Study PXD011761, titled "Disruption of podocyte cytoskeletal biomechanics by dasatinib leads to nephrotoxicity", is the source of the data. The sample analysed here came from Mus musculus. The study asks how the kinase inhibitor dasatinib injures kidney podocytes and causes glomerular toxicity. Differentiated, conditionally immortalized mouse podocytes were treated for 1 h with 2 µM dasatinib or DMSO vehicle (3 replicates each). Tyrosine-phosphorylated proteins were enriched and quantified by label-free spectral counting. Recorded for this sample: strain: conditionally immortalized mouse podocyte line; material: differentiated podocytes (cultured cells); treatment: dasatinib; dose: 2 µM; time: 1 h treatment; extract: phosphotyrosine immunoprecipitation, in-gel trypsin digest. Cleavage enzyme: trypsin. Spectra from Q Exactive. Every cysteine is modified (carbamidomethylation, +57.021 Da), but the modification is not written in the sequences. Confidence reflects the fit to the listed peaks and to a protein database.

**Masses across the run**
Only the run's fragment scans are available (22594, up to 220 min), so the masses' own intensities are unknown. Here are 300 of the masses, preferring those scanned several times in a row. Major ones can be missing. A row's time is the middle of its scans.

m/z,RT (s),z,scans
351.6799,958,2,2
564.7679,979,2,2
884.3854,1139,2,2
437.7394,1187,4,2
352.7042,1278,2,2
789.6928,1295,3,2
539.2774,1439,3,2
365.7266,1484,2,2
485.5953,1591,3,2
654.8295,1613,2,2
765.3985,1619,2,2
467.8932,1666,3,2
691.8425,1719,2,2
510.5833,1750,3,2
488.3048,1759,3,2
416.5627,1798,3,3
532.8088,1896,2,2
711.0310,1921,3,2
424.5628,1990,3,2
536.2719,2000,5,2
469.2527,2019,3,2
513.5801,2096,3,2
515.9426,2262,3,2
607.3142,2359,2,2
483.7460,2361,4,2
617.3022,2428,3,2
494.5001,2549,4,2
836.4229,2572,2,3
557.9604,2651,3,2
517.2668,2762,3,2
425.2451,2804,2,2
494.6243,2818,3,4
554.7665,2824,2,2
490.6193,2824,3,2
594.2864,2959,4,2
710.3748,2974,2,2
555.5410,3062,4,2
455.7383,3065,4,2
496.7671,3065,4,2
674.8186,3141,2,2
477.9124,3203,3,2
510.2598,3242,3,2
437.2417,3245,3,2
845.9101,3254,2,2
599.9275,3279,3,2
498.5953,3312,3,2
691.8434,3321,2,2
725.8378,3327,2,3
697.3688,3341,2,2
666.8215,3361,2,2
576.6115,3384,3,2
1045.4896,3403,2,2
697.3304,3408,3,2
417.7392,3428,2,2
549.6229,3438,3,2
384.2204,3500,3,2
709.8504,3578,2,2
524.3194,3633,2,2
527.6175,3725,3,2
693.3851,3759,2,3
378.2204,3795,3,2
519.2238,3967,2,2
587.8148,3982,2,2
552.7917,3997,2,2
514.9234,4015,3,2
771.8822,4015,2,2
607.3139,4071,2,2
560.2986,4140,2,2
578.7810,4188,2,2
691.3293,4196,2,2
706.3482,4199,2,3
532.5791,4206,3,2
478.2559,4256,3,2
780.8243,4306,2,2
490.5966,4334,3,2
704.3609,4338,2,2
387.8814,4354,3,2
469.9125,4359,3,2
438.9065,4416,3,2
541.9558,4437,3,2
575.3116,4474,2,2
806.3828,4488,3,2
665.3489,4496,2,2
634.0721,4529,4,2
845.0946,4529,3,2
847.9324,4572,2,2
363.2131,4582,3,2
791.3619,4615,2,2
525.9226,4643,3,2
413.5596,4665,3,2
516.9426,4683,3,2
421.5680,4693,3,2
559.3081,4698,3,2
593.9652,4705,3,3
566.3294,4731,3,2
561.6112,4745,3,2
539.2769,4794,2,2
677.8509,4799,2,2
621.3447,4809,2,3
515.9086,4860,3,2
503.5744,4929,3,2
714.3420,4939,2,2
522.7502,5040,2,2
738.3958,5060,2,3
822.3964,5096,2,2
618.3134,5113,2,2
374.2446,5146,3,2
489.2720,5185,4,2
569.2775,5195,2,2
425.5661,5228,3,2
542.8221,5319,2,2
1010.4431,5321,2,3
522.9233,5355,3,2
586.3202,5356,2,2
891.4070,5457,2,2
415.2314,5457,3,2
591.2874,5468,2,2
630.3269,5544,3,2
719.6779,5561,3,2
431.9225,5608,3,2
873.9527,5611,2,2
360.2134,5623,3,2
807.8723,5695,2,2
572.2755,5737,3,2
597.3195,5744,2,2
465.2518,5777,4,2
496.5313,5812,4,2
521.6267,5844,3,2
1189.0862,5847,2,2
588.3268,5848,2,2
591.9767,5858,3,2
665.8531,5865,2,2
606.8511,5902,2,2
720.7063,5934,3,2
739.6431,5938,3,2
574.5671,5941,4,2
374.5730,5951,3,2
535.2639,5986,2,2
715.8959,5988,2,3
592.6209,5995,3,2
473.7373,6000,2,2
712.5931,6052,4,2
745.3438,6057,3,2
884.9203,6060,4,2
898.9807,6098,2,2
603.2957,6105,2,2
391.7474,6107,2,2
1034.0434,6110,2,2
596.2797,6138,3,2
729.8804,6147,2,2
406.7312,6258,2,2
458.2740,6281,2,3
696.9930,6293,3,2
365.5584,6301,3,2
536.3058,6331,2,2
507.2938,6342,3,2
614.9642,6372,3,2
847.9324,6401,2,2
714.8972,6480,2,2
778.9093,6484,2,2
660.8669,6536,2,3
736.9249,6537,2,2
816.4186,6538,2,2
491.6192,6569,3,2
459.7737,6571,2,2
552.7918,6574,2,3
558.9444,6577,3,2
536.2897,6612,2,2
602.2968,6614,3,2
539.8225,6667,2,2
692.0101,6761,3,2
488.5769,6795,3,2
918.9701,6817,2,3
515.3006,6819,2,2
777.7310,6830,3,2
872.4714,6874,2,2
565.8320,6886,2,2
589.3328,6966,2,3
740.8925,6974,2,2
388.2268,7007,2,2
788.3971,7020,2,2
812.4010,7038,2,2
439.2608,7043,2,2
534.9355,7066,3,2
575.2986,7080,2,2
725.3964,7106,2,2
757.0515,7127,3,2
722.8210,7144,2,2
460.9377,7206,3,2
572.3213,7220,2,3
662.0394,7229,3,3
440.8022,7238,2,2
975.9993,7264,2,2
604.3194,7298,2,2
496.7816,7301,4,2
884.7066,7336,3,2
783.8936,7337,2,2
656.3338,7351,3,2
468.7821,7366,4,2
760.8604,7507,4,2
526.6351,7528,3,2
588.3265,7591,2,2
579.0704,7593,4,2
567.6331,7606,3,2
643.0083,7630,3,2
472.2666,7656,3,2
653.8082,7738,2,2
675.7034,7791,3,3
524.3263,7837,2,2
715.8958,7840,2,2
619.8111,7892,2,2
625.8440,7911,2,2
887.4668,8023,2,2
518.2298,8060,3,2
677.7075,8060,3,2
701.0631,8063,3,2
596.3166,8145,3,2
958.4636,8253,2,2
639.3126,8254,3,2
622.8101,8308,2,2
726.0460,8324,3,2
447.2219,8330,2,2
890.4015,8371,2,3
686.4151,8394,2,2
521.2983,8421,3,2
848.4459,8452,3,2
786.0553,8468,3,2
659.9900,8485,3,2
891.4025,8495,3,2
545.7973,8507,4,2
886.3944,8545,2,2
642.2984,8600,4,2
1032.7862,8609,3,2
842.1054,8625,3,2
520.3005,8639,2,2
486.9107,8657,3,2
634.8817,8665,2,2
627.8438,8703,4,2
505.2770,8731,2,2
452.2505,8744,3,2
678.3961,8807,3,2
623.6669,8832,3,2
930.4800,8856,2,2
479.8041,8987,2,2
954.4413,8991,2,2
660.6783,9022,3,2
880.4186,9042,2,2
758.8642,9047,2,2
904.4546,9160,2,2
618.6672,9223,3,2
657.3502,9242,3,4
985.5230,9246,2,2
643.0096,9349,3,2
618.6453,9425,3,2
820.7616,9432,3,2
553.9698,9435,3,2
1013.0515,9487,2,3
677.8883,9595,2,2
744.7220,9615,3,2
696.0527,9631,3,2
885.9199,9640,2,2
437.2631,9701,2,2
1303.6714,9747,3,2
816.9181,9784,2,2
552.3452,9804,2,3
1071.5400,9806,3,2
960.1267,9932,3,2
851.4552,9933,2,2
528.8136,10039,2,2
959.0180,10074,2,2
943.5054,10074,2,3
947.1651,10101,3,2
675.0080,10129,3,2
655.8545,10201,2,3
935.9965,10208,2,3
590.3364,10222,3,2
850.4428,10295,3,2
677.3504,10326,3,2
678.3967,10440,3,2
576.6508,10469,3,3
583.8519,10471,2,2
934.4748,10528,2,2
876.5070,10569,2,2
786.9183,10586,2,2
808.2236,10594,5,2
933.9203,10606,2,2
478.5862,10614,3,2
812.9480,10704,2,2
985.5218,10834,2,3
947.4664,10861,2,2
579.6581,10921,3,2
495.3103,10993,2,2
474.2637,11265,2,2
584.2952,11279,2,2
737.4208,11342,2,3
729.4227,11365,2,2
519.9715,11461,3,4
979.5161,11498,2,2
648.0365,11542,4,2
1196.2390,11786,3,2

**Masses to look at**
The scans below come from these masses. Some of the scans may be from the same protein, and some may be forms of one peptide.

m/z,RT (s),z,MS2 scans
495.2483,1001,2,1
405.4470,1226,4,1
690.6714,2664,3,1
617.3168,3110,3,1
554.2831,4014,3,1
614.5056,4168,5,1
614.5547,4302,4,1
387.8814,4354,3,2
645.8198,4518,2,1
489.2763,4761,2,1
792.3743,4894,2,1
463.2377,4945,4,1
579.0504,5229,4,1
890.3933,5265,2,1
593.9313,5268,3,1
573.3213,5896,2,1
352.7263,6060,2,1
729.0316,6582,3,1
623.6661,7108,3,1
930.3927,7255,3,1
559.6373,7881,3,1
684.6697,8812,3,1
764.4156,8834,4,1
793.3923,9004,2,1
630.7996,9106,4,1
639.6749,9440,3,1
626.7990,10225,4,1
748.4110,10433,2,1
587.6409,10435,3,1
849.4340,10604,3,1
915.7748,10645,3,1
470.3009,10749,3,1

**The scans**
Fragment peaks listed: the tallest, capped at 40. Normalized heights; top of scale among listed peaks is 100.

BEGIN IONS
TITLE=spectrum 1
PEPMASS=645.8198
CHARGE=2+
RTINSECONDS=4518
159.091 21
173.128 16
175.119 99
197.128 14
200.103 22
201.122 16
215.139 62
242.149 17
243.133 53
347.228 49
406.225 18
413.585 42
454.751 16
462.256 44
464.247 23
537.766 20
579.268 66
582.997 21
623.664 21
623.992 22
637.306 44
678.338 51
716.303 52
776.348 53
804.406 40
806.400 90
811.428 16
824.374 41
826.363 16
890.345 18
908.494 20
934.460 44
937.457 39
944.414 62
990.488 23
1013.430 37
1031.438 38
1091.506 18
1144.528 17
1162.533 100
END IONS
Fragment matches:
347.228,y3
462.256,y4
804.406,y7
990.488,y8
1162.533,y10
716.303,b6
944.414,b8
1031.438,b9
1144.528,b10
1013.430,b9-H2O
637.306,p-NH3++
159.091,W immonium
Proposed peptide: KGDWNDIDSIK
Confidence in the match: very high, 99%
From: Polypeptide N-acetylgalactosaminyltransferase 2 (Galnt2, Q6PB93)

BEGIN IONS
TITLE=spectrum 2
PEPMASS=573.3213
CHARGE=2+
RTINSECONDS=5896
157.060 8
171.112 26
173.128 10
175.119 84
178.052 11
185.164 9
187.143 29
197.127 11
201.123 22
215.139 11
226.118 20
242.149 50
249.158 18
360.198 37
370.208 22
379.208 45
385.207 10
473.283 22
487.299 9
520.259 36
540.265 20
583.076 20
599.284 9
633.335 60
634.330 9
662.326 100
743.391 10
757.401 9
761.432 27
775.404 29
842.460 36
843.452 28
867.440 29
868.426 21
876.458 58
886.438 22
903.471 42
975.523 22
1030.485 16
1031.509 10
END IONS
Fragment matches:
175.119,y1
520.259,y4
633.335,y5
761.432,y6
876.458,y7
975.523,y8
171.112,b2
385.207,b4
370.208,b7-H2O++
Proposed peptide: GLVDKIMVDR
Confidence in the match: very high, 99%
From: Plectin (Plec, Q9QXS1)

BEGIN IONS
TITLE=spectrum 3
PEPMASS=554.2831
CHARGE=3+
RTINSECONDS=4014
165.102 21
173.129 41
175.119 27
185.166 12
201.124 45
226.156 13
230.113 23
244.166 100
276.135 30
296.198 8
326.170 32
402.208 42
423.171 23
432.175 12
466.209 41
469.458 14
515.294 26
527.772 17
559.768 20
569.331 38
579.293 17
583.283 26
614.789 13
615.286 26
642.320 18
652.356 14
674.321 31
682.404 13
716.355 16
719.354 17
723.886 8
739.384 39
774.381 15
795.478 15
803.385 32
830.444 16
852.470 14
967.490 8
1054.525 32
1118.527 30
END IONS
Fragment matches:
175.119,y1
466.209,y4
579.293,y5
716.355,y6
803.385,y7
1118.527,y10
559.768,y10++
674.321,y12++
774.381,y14++
201.124,b2
402.208,y4-CH4SO
515.294,y5-CH4SO
652.356,y6-CH4SO
739.384,y7-CH4SO
852.470,y8-CH4SO
1054.525,y10-CH4SO
527.772,y10-CH4SO++
614.789,y11-H2O++
615.286,y11-NH3++
642.320,y12-CH4SO++
296.198,b3-H2O
173.129,a2
432.175,int TQSD
Proposed peptide: LSLTQSDISHIGSM(ox)R
Confidence in the match: very high, 99%
From: Core histone macro-H2A.2 (Macroh2a2, Q8CCK0)

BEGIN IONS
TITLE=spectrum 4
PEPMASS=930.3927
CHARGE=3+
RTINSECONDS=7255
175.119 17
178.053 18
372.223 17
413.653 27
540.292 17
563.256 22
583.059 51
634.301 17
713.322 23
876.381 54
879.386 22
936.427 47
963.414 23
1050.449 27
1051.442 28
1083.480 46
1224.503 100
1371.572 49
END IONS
Fragment matches:
175.119,y1
713.322,y7
876.381,y8
963.414,y9
1050.449,y10
1224.503,y12
1371.572,y13
563.256,b5
634.301,b6
879.386,b9
936.427,b10
1083.480,b11
Proposed peptide: RGSFDATGSGFSM(ox)TFSSSSYSSSGYGR
Confidence in the match: high, 90%
From: Plectin (Plec, Q9QXS1)

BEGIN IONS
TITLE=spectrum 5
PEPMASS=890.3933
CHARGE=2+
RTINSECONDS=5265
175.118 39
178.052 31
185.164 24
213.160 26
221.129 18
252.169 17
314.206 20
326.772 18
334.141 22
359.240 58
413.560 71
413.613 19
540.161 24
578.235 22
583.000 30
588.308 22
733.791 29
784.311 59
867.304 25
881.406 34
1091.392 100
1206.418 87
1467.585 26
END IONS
Fragment matches:
175.118,y1
578.235,y4
867.304,y6
1091.392,y8
1206.418,y9
733.791,y11++
784.311,y12++
213.160,b2
314.206,b3
185.164,a2
Proposed peptide: VLTFLDSHCECNER
Confidence in the match: very high, 99%
From: Polypeptide N-acetylgalactosaminyltransferase 2 (Galnt2, Q6PB93)

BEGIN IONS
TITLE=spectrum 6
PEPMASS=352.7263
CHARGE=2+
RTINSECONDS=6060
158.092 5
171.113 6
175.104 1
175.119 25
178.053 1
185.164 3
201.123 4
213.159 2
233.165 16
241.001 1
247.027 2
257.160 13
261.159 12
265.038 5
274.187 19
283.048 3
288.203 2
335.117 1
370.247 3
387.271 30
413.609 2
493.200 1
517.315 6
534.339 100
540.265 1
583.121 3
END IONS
Fragment matches: no assignments
Proposed peptide: no peptide assigned

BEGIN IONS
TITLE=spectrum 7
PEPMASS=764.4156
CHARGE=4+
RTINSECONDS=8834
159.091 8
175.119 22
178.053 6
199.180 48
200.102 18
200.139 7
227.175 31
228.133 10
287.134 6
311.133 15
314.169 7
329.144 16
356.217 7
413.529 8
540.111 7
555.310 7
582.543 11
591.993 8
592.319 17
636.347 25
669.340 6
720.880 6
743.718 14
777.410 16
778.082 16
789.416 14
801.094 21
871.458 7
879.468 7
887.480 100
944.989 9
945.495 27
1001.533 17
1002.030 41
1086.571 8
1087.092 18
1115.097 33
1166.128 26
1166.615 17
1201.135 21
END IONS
Fragment matches:
175.119,y1
636.347,y5
720.880,y12++
789.416,y13++
887.480,y15++
591.993,y15+++
944.989,y16++
1001.533,y17++
1115.097,y20++
777.410,y21+++
1201.135,y22++
801.094,y22+++
227.175,b2
356.217,b3
555.310,b5
199.180,a2
200.102,int AQ
200.139,int QV-CO
228.133,int QV
287.134,int ATGG
311.133,int EAQ-H2O
314.169,int LEA
329.144,int EAQ
Proposed peptide: LLEAQVATGGIIDPVHSHRLPVDVAYQR
Confidence in the match: very high, 99%
From: Plectin (Plec, Q9QXS1)

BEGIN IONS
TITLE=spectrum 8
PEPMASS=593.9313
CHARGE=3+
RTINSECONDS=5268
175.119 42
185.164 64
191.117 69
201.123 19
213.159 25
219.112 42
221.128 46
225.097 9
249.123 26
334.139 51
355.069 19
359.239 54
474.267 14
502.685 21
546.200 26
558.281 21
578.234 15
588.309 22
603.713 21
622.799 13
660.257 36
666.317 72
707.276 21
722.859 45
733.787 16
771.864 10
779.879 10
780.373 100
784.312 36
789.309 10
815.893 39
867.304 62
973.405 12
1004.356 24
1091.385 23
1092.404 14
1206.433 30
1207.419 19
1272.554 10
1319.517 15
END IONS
The same neutral mass as scan 5, in a different charge state and at about the same time. Recurring here: that scan's b2, y1, y4, y6, y8, y9, y11++ and y12++.
Fragment matches:
175.119,y1
578.234,y4
707.276,y5
867.304,y6
1004.356,y7
502.685,y7++
1091.385,y8
546.200,y8++
1206.433,y9
603.713,y9++
1319.517,y10
660.257,y10++
733.787,y11++
784.312,y12++
213.159,b2
185.164,a2
Proposed peptide: VLTFLDSHCECNER
Confidence in the match: very high, 99%
From: Polypeptide N-acetylgalactosaminyltransferase 2 (Galnt2, Q6PB93)

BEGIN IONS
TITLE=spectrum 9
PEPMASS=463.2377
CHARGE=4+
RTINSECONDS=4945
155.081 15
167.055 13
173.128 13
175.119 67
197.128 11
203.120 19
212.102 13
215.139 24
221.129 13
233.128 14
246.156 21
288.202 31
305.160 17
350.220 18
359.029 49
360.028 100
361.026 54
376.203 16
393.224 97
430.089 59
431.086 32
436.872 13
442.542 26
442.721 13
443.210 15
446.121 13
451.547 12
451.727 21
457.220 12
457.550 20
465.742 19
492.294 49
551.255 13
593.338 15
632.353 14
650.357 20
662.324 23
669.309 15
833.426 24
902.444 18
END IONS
Fragment matches:
175.119,y1
246.156,y2
393.224,y3
492.294,y4
593.338,y5
650.357,y6
902.444,b7
451.727,b7++
632.353,y6-H2O
833.426,y9-H2O
465.742,y10-H2O++
376.203,b3-H2O
442.721,b7-H2O++
443.210,b7-NH3++
212.102,int PGG
Proposed peptide: KQHPYTFPGGSGTVFAR
Confidence in the match: high, 90%
From: Polypeptide N-acetylgalactosaminyltransferase 2 (Galnt2, Q6PB93)

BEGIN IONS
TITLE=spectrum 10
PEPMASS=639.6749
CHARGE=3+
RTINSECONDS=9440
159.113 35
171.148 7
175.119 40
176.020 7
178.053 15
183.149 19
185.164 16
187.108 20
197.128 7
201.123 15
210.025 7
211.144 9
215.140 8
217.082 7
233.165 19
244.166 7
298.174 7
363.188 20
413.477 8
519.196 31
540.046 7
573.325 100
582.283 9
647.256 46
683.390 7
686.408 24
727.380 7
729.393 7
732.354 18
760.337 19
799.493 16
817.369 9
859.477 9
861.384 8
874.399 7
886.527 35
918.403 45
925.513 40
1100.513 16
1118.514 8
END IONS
Fragment matches:
363.188,y3
573.325,y5
686.408,y6
799.493,y7
886.527,y8
519.196,b4
647.256,b5
760.337,b6
861.384,b7
918.403,b8
1118.514,b10
1100.513,b10-H2O
183.149,int LP-CO
197.128,int LT-H2O
201.123,int LS
211.144,int LP
215.140,int LT
217.082,int SE
298.174,int PLS
Proposed peptide: CRSDQLTGLSLLPLSEK
Confidence in the match: very high, 99%
From: Plectin (Plec, Q9QXS1)

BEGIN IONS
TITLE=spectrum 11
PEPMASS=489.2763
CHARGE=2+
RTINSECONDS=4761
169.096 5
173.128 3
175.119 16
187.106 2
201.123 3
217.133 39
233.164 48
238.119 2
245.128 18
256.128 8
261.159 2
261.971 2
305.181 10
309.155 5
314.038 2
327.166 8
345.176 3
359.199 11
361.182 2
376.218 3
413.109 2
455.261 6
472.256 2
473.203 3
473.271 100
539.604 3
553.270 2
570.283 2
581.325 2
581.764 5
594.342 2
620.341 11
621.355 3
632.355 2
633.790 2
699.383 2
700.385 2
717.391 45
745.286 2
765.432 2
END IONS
Fragment matches:
305.181,y3
376.218,y4
473.271,y5
620.341,y6
717.391,y7
359.199,y7++
261.159,b2
201.123,y2-NH3
455.261,y5-H2O
699.383,y7-H2O
233.164,a2
169.096,int PA
217.133,int PF-CO
238.119,int PAS-H2O
245.128,int PF
256.128,int PAS
327.166,int PASA
Proposed peptide: FIPFPASAK
Confidence in the match: very high, 99%
From: Tapasin (Tapbp, Q9R233)

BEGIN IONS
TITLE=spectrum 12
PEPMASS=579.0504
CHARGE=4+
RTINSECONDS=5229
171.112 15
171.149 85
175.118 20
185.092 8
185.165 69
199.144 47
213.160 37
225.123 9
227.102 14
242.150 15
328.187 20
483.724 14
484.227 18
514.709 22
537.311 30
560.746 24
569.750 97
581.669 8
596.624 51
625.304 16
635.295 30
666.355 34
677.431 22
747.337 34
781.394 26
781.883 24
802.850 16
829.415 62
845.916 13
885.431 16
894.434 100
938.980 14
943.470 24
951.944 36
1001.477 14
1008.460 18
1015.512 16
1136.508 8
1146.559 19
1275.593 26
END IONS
Fragment matches:
537.311,y4
666.355,y5
829.415,y6
1015.512,y8
1146.559,y9
1275.593,y10
781.394,y13++
845.916,y14++
894.434,y15++
596.624,y15+++
951.944,y16++
1001.477,y17++
199.144,b2
885.431,y15-H2O++
171.149,a2
185.165,int VI-CO
213.160,int VI
227.102,int PE
328.187,int IVD
Proposed peptide: VVIVDPETGKEMSVYEAYRK
Confidence in the match: very high, 99%
From: Plectin (Plec, Q9QXS1)

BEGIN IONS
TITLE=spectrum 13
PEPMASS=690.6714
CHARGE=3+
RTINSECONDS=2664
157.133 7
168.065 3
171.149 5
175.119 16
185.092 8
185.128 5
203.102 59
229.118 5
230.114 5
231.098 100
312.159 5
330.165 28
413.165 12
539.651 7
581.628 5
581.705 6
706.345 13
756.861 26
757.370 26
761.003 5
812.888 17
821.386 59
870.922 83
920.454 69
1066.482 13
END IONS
Fragment matches:
175.119,y1
920.454,y7
706.345,y11++
756.861,y12++
821.386,y13++
870.922,y14++
231.098,b2
330.165,b3
1066.482,y8-NH3
312.159,b3-H2O
203.102,a2
229.118,int EV
230.114,int TQ
757.370,y12++ isotope
Proposed peptide: TEVVETTQVYTEEETRR
Confidence in the match: high, 90%
From: Plectin (Plec, Q9QXS1)

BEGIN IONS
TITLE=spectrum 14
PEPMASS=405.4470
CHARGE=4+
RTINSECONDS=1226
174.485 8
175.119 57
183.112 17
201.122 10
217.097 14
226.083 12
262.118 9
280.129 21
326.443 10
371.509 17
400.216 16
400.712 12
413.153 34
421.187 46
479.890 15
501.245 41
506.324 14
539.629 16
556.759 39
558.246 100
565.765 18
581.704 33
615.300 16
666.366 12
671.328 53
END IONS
Fragment matches:
175.119,y1
421.187,y3
558.246,y4
671.328,y5
400.216,y6++
501.245,y8++
565.765,y9++
615.300,y10++
262.118,b2
556.759,y9-H2O++
Proposed peptide: FNQVESDKLHMDR
Confidence in the match: very high, 99%
From: Polypeptide N-acetylgalactosaminyltransferase 2 (Galnt2, Q6PB93)

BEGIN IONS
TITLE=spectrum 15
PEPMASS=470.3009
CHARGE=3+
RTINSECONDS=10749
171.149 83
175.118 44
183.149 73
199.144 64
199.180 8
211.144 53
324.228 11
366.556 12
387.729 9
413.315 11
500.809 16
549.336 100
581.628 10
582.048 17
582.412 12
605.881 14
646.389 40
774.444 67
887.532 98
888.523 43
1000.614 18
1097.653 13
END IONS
Fragment matches:
175.118,y1
646.389,y5
774.444,y6
387.729,y6++
887.532,y7
1000.614,y8
500.809,y8++
1097.653,y9
549.336,y9++
605.881,y10++
199.144,b2
171.149,a2
183.149,int IP-CO
211.144,int IP
324.228,int IPL
Proposed peptide: VVIPLLQELTKR
Confidence in the match: very high, 99%
From: WD repeat-containing protein 43 (Wdr43, Q6ZQL4)

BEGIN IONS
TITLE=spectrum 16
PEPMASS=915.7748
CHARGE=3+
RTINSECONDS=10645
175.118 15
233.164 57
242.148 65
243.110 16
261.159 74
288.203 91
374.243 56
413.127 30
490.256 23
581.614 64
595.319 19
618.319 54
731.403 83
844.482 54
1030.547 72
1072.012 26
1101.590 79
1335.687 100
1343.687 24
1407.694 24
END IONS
Fragment matches:
175.118,y1
288.203,y2
490.256,y4
618.319,y5
731.403,y6
844.482,y7
1030.547,y9
1101.590,y10
1343.687,y12
242.148,b2
243.110,int NQ
Proposed peptide: LQMEAGLCEEQLNQADALLQSDIR
Confidence in the match: high, 90%
From: Plectin (Plec, Q9QXS1)

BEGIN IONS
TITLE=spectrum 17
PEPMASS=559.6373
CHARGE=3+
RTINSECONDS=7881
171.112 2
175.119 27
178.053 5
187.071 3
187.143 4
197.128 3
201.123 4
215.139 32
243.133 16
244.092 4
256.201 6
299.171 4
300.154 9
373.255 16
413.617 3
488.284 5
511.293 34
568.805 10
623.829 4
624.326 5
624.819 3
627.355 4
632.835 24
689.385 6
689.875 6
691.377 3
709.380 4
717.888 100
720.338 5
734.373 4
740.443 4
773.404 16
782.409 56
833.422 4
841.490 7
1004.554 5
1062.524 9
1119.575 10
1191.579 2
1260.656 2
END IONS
Fragment matches:
175.119,y1
373.255,y3
488.284,y4
511.293,y8++
568.805,y9++
632.835,y10++
717.888,y12++
782.409,y13++
243.133,b2
300.154,b3
627.355,y5-NH3
740.443,y6-NH3
841.490,y7-NH3
1004.554,y8-NH3
1119.575,y9-NH3
623.829,y10-H2O++
624.326,y10-NH3++
709.380,y12-NH3++
773.404,y13-H2O++
215.139,a2
171.112,int GL
187.071,int EG
244.092,int QD
299.171,int GLQ
Proposed peptide: IEGLQDYTIRDVVR
Confidence in the match: very high, 99%
From: LOC72520 protein (LOC72520, Q811J2)

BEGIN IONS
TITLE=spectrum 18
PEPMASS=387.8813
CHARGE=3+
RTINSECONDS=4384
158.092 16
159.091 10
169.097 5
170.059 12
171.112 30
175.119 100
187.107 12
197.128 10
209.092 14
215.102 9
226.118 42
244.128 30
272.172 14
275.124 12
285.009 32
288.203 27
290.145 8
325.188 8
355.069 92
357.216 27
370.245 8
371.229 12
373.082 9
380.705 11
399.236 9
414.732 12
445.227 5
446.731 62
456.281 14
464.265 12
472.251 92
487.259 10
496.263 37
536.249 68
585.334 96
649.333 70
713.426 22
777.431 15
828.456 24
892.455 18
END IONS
Relative to scan 2, this peptide measures about 15.99 Da heavier. Shared peaks include scan 2's b2 and y1. Shifted by that mass: that scan's y4 to 536.249, y5 to 649.333, y6 to 777.431, y7 to 892.455.
Fragment matches:
175.119,y1
290.145,y2
536.249,y4
649.333,y5
777.431,y6
892.455,y7
446.731,y7++
496.263,y8++
171.112,b2
158.092,y1-NH3
472.251,y4-CH4SO
585.334,y5-CH4SO
713.426,y6-CH4SO
380.705,y6-NH3++
828.456,y7-CH4SO
414.732,y7-CH4SO++
464.265,y8-CH4SO++
487.259,y8-H2O++
357.216,int DKI
456.281,int LVDK
Proposed peptide: GLVDKIM(ox)VDR
Confidence in the match: very high, 99%
From: Plectin (Plec, Q9QXS1)

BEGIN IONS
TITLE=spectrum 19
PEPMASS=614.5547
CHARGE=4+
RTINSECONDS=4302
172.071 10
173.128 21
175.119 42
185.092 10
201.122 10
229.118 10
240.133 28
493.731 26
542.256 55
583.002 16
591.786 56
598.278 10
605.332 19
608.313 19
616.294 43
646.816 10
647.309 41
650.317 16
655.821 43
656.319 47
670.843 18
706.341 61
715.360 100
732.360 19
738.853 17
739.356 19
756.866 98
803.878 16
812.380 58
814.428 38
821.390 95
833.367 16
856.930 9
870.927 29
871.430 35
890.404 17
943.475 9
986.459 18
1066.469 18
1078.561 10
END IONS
Compared with scan 13, this peptide measures about 385.20 Da heavier. The peaks in common include that scan's y1, y11++, y12++, y13++ and y14++. Shifted by that mass: scan 13's b2 to 616.294 (b6 here), b3 to 715.360 (b7 here).
Fragment matches:
175.119,y1
542.256,y8++
591.786,y9++
655.821,y10++
706.341,y11++
756.866,y12++
821.390,y13++
870.927,y14++
616.294,b6
715.360,b7
814.428,b8
943.475,b9
1066.469,y8-NH3
646.816,y10-H2O++
647.309,y10-NH3++
812.380,y13-H2O++
185.092,b4-NH3++
598.278,b6-H2O
201.122,int EV-CO
229.118,int EV
656.319,y10++ isotope
871.430,y14++ isotope
Proposed peptide: GAEKTEVVETTQVYTEEETRR
Confidence in the match: high, 90%
From: Plectin (Plec, Q9QXS1)

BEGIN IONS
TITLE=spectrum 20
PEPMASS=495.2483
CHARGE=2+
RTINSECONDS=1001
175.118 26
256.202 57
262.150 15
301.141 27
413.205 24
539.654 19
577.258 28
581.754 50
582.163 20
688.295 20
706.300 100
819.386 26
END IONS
Fragment matches:
175.118,y1
262.150,y2
577.258,y5
819.386,y7
Proposed peptide: AVELDAESR
Confidence in the match: high, 85%
Alternatives: AVLEDAESR (very low, 10%)
The peaks leave doubt about the order of one residue pair.
From: MIT domain-containing protein 1 (Mitd1, Q8VDV8)

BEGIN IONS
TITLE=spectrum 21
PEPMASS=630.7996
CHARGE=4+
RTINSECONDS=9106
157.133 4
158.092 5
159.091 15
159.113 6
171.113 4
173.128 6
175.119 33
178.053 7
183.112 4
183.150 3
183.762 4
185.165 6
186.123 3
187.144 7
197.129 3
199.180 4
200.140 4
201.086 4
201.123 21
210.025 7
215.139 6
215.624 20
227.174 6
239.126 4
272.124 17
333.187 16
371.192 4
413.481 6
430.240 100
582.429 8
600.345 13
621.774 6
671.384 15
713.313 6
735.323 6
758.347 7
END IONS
Fragment matches:
175.119,y1
333.187,y3
430.240,y4
215.624,y4++
600.345,y6
671.384,y7
272.124,b3
371.192,b4
158.092,y1-NH3
171.113,int AV
197.129,int VP
201.086,int AE
159.091,W immonium
Proposed peptide: AAEVWM(ox)DEYKHFYYAAVPSAR
Confidence in the match: high, 90%
From: Polypeptide N-acetylgalactosaminyltransferase 2 (Galnt2, Q6PB93)

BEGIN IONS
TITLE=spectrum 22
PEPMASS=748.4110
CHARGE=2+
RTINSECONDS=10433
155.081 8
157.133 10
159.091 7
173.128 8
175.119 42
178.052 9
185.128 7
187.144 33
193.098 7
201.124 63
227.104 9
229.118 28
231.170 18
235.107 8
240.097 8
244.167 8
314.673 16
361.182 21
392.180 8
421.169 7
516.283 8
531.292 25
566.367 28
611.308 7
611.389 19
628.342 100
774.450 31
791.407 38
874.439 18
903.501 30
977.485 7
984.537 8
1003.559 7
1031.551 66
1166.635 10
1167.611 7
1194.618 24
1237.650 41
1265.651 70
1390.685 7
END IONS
Fragment matches:
231.170,y2
611.389,b5
774.450,b6
903.501,b7
1031.551,b8
516.283,b8++
1194.618,b9
1265.651,b10
1003.559,a8
421.169,int YEQ
Proposed peptide: IRDLLYEQYAIV
Confidence in the match: very high, 99%
From: Cleavage and polyadenylation specificity factor subunit 2 (Cpsf2, O35218)

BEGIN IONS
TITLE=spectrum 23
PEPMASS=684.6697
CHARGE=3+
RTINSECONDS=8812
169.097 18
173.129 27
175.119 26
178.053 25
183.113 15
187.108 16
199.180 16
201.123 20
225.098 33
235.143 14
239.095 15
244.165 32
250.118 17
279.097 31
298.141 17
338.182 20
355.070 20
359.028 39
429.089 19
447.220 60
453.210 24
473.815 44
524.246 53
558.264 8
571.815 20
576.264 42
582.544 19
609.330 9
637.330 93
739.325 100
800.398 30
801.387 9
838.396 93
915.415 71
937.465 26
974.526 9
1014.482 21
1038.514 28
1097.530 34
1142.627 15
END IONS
Fragment matches:
447.220,y4
576.264,y5
739.325,y6
838.396,y7
937.465,y8
1038.514,y9
225.098,b2
338.182,b3
453.210,b4
524.246,b5
637.330,b6
800.398,b7
915.415,b8
1014.482,b9
558.264,b10++
1097.530,b10-H2O
173.129,int VT-CO
183.113,int VT-H2O
201.123,int VT
279.097,int YD
Proposed peptide: SHLDAIYDVTVVYEGNEK
Confidence in the match: very high, 99%
From: 1-acyl-sn-glycerol-3-phosphate acyltransferase epsilon (Agpat5, Q9D1E8)

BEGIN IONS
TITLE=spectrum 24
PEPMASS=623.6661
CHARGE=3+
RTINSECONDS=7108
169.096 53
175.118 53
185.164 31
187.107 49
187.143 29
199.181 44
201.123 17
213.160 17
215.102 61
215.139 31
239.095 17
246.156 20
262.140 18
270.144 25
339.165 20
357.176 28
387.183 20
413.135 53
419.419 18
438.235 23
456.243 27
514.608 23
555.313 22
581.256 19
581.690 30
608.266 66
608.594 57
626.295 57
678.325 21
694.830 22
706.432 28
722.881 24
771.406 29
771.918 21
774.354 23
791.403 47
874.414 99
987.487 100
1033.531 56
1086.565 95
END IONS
Fragment matches:
175.118,y1
246.156,y2
626.295,y5
387.183,y6++
874.414,y7
987.487,y8
1086.565,y9
722.881,y13++
771.406,y14++
514.608,y14+++
215.102,b2
187.107,a2
169.096,int PA
185.164,int VI-CO
187.143,int IT-CO
213.160,int VI
215.139,int IT
270.144,int PAT
357.176,int PATS
456.243,int PATSV
555.313,int PATSVV
Proposed peptide: VDLPATSVVITFHNEAR
Confidence in the match: very high, 99%
From: Polypeptide N-acetylgalactosaminyltransferase 2 (Galnt2, Q6PB93)

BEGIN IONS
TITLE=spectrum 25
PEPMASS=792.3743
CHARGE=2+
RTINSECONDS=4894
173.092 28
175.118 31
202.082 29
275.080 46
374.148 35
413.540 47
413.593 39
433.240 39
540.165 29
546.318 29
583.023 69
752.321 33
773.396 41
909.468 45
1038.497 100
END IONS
Fragment matches:
433.240,y4
546.318,y5
909.468,y8
173.092,b2
374.148,int CNV
Proposed peptide: TACNVEEAYINTAK
Confidence in the match: high, 90%
From: Ras-related protein Rab-2B (Rab2b, P59279)

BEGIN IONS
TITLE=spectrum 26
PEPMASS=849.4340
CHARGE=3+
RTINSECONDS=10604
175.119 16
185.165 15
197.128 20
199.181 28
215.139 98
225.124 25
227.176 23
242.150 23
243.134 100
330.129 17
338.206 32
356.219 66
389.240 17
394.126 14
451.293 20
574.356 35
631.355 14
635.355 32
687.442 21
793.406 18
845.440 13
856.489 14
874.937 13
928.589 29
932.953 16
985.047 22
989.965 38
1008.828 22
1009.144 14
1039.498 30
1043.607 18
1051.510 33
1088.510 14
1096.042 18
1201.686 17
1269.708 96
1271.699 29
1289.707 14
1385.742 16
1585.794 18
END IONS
Fragment matches:
389.240,y3
574.356,y5
687.442,y6
928.589,y9
1043.607,y10
1269.708,y12
635.355,y12++
1585.794,y15
793.406,y15++
874.937,y16++
989.965,y18++
1039.498,y19++
1096.042,y20++
243.134,b2
356.219,b3
225.124,b2-H2O
338.206,b3-H2O
451.293,b4-H2O
215.139,a2
199.181,int II-CO
227.176,int II
242.150,int GAL
330.129,int VDD
394.126,int DDY
Proposed peptide: EIILVDDYSNDPEDGALLGKIEK
Confidence in the match: very high, 99%
From: Polypeptide N-acetylgalactosaminyltransferase 2 (Galnt2, Q6PB93)

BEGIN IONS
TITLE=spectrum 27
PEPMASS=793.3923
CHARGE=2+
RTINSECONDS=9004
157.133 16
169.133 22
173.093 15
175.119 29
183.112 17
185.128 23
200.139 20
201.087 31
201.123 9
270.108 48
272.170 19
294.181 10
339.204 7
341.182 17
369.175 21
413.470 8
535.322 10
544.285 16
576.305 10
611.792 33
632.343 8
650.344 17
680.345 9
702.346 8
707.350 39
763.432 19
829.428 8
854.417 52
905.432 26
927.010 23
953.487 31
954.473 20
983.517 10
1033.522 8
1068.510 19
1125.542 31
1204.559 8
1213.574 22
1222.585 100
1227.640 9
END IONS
Fragment matches:
294.181,y2
535.322,y4
650.344,y5
763.432,y6
983.517,y8
1213.574,y10
185.128,b2
632.343,y5-H2O
157.133,a2
Proposed peptide: LASTDDGYIDLQFK
Confidence in the match: very high, 99%
From: Transmembrane protein 230 (Tmem230, Q8CIB6)

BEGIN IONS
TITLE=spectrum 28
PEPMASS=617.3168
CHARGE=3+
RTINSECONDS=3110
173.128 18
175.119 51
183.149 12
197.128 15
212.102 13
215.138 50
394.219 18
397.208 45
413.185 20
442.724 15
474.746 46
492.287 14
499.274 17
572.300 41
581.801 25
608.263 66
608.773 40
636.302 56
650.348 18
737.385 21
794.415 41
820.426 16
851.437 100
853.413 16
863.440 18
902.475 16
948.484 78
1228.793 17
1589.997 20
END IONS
Fragment matches:
175.119,y1
492.287,y4
737.385,y7
794.415,y8
851.437,y9
948.484,y10
474.746,y10++
394.219,b3
442.724,b7-H2O++
212.102,int PGG
Proposed peptide: KQHPYTFPGGSGTVFAR
Confidence in the match: high, 90%
From: Polypeptide N-acetylgalactosaminyltransferase 2 (Galnt2, Q6PB93)

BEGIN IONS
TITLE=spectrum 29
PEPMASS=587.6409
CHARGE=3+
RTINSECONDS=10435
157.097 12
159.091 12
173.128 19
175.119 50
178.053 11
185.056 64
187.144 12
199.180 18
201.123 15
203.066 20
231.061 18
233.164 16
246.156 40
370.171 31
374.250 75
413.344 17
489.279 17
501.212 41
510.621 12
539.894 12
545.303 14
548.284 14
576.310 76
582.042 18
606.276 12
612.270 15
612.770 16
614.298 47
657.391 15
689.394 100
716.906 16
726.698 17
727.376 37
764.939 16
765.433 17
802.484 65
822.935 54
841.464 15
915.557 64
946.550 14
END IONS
Fragment matches:
374.250,y3
489.279,y4
576.310,y5
689.394,y6
802.484,y7
915.557,y8
764.939,y14++
231.061,b2
203.066,a2
370.171,int PSGQ
501.212,int PSGQM
614.298,int PSGQML
Proposed peptide: DDPSGQMLLLLSDARK via the M+2 peak
Confidence in the match: high, 85%
Alternatives: DDPSGQ(deam)MLLLLSDARK via the M+1 peak (very low, 5%)
Either deamidation, or the instrument picked a heavier isotope.
From: Plectin (Plec, Q9QXS1)

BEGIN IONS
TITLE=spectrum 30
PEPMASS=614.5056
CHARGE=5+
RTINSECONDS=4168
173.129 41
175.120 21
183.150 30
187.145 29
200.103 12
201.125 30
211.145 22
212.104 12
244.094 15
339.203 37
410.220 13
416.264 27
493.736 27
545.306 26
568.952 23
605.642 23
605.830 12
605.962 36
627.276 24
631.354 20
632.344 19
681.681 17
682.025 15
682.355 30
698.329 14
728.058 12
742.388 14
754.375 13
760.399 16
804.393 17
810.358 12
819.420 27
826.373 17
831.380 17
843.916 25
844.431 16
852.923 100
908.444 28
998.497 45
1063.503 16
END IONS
Fragment matches:
175.120,y1
416.264,y4
545.306,y5
682.355,y6
819.420,y7
410.220,y7++
1063.503,y9
804.393,y14++
852.923,y15++
568.952,y15+++
681.681,y18+++
201.125,b2
843.916,y15-H2O++
908.444,y16-NH3++
810.358,b8-NH3
173.129,a2
183.150,int PL-CO
200.103,int AQ
211.145,int PL
212.104,int PN
339.203,int QPL
627.276,int PNNTAE
Proposed peptide: VTPNNTAEAQPLQPTSDLKEDHHEIGAR
Confidence in the match: high, 90%
From: Torsin-1A-interacting protein 2 (Tor1aip2, Q8BYU6)

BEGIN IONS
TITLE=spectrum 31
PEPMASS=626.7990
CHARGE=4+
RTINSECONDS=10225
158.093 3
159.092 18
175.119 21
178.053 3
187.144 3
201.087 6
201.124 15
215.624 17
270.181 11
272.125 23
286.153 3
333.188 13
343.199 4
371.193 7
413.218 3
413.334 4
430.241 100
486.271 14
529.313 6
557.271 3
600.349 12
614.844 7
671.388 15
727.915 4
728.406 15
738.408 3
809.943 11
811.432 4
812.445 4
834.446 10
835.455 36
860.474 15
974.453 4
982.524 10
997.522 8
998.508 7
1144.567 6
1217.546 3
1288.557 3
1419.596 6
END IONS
Against scan 21, the neutral mass is about 16.00 Da lighter. Recurring here: scan 21's b3, b4, y1, y3, y4, y4++, y6 and y7.
Fragment matches:
175.119,y1
333.188,y3
430.241,y4
215.624,y4++
529.313,y5
600.349,y6
671.388,y7
834.446,y8
997.522,y9
1144.567,y10
974.453,y16++
272.125,b3
371.193,b4
557.271,b5
158.093,y1-NH3
413.218,y4-NH3
343.199,a4
201.087,int AE
286.153,int VW
159.092,W immonium
Proposed peptide: AAEVWMDEYKHFYYAAVPSAR
Confidence in the match: very high, 98%
From: Polypeptide N-acetylgalactosaminyltransferase 2 (Galnt2, Q6PB93)

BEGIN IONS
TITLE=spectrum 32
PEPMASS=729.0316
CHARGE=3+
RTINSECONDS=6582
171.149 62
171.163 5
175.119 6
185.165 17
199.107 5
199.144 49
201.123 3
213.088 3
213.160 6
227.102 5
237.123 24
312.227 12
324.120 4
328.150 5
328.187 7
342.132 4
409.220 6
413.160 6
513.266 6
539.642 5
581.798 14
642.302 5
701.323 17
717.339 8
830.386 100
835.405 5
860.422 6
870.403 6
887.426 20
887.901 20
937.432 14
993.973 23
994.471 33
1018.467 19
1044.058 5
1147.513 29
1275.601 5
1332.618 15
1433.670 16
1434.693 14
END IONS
Compared with scan 12, the neutral mass is about 128.10 Da lighter. Recurring here: scan 12's b2. Moved by the same mass: that scan's y4 to 409.220 (y3 here), y6 to 701.323 (y5 here), y8 to 887.426 (y7 here), y9 to 1018.467 (y8 here), y10 to 1147.513 (y9 here).
Fragment matches:
175.119,y1
409.220,y3
701.323,y5
887.426,y7
1018.467,y8
1147.513,y9
1275.601,y10
1332.618,y11
1433.670,y12
717.339,y12++
830.386,y14++
887.901,y15++
937.432,y16++
993.973,y17++
199.144,b2
312.227,b3
870.403,y7-NH3
171.149,a2
185.165,int VI-CO
199.107,int PE-CO
213.088,int DP
213.160,int VI
227.102,int PE
328.150,int PET
328.187,int IVD
513.266,int PETGK
994.471,y17++ isotope
Proposed peptide: VVIVDPETGKEMSVYEAYR
Confidence in the match: very high, 99%
From: Plectin (Plec, Q9QXS1)

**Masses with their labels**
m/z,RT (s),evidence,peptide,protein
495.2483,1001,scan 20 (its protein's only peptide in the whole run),AVELDAESR,Mitd1 (rests on one peptide)
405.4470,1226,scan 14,FNQVESDKLHMDR,Galnt2
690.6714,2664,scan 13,TEVVETTQVYTEEETRR,Plec
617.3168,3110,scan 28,KQHPYTFPGGSGTVFAR,Galnt2
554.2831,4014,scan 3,LSLTQSDISHIGSM(ox)R,Macroh2a2
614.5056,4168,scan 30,VTPNNTAEAQPLQPTSDLKEDHHEIGAR,Tor1aip2
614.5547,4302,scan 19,GAEKTEVVETTQVYTEEETRR,Plec
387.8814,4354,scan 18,GLVDKIM(ox)VDR,Plec
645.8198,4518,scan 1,KGDWNDIDSIK,Galnt2
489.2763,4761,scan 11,FIPFPASAK,Tapbp
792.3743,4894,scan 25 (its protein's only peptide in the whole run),TACNVEEAYINTAK,Rab2b (rests on one peptide)
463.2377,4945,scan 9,KQHPYTFPGGSGTVFAR,Galnt2
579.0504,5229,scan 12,VVIVDPETGKEMSVYEAYRK,Plec
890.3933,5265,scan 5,VLTFLDSHCECNER,Galnt2
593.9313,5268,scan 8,VLTFLDSHCECNER,Galnt2
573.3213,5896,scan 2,GLVDKIMVDR,Plec
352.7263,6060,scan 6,not assigned,-
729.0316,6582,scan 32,VVIVDPETGKEMSVYEAYR,Plec
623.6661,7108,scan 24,VDLPATSVVITFHNEAR,Galnt2
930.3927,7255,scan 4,RGSFDATGSGFSM(ox)TFSSSSYSSSGYGR,Plec
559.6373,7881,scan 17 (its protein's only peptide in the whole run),IEGLQDYTIRDVVR,LOC72520 protein (Q811J2) (rests on one peptide)
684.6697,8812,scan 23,SHLDAIYDVTVVYEGNEK,Agpat5
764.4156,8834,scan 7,LLEAQVATGGIIDPVHSHRLPVDVAYQR,Plec
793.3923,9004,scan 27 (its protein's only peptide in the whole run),LASTDDGYIDLQFK,Tmem230 (rests on one peptide)
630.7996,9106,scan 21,AAEVWM(ox)DEYKHFYYAAVPSAR,Galnt2
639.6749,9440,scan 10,CRSDQLTGLSLLPLSEK,Plec
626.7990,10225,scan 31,AAEVWMDEYKHFYYAAVPSAR,Galnt2
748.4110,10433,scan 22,IRDLLYEQYAIV,Cpsf2
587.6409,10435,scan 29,DDPSGQMLLLLSDARK via the M+2 peak,Plec
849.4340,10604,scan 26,EIILVDDYSNDPEDGALLGKIEK,Galnt2
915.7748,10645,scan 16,LQMEAGLCEEQLNQADALLQSDIR,Plec
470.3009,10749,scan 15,VVIPLLQELTKR,Wdr43

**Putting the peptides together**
- Scans 1, 5, 8, 9, 14, 21, 24, 26, 28 and 31: 7 peptides of Polypeptide N-acetylgalactosaminyltransferase 2 (Galnt2, Q6PB93). These scans cover residues 41-51, 103-115, 132-148, 169-191, 218-231, 362-378 and 383-403 of its 570 residues.
- Scans 2, 4, 7, 10, 12, 13, 16, 18, 19, 29 and 32: 10 peptides of Plectin (Plec, Q9QXS1). These scans cover residues 549-572, 3343-3359, 3608-3635, 3689-3709, 4011-4026, 4285-4304, 4483-4492 and 4647-4673 of its 4691 residues.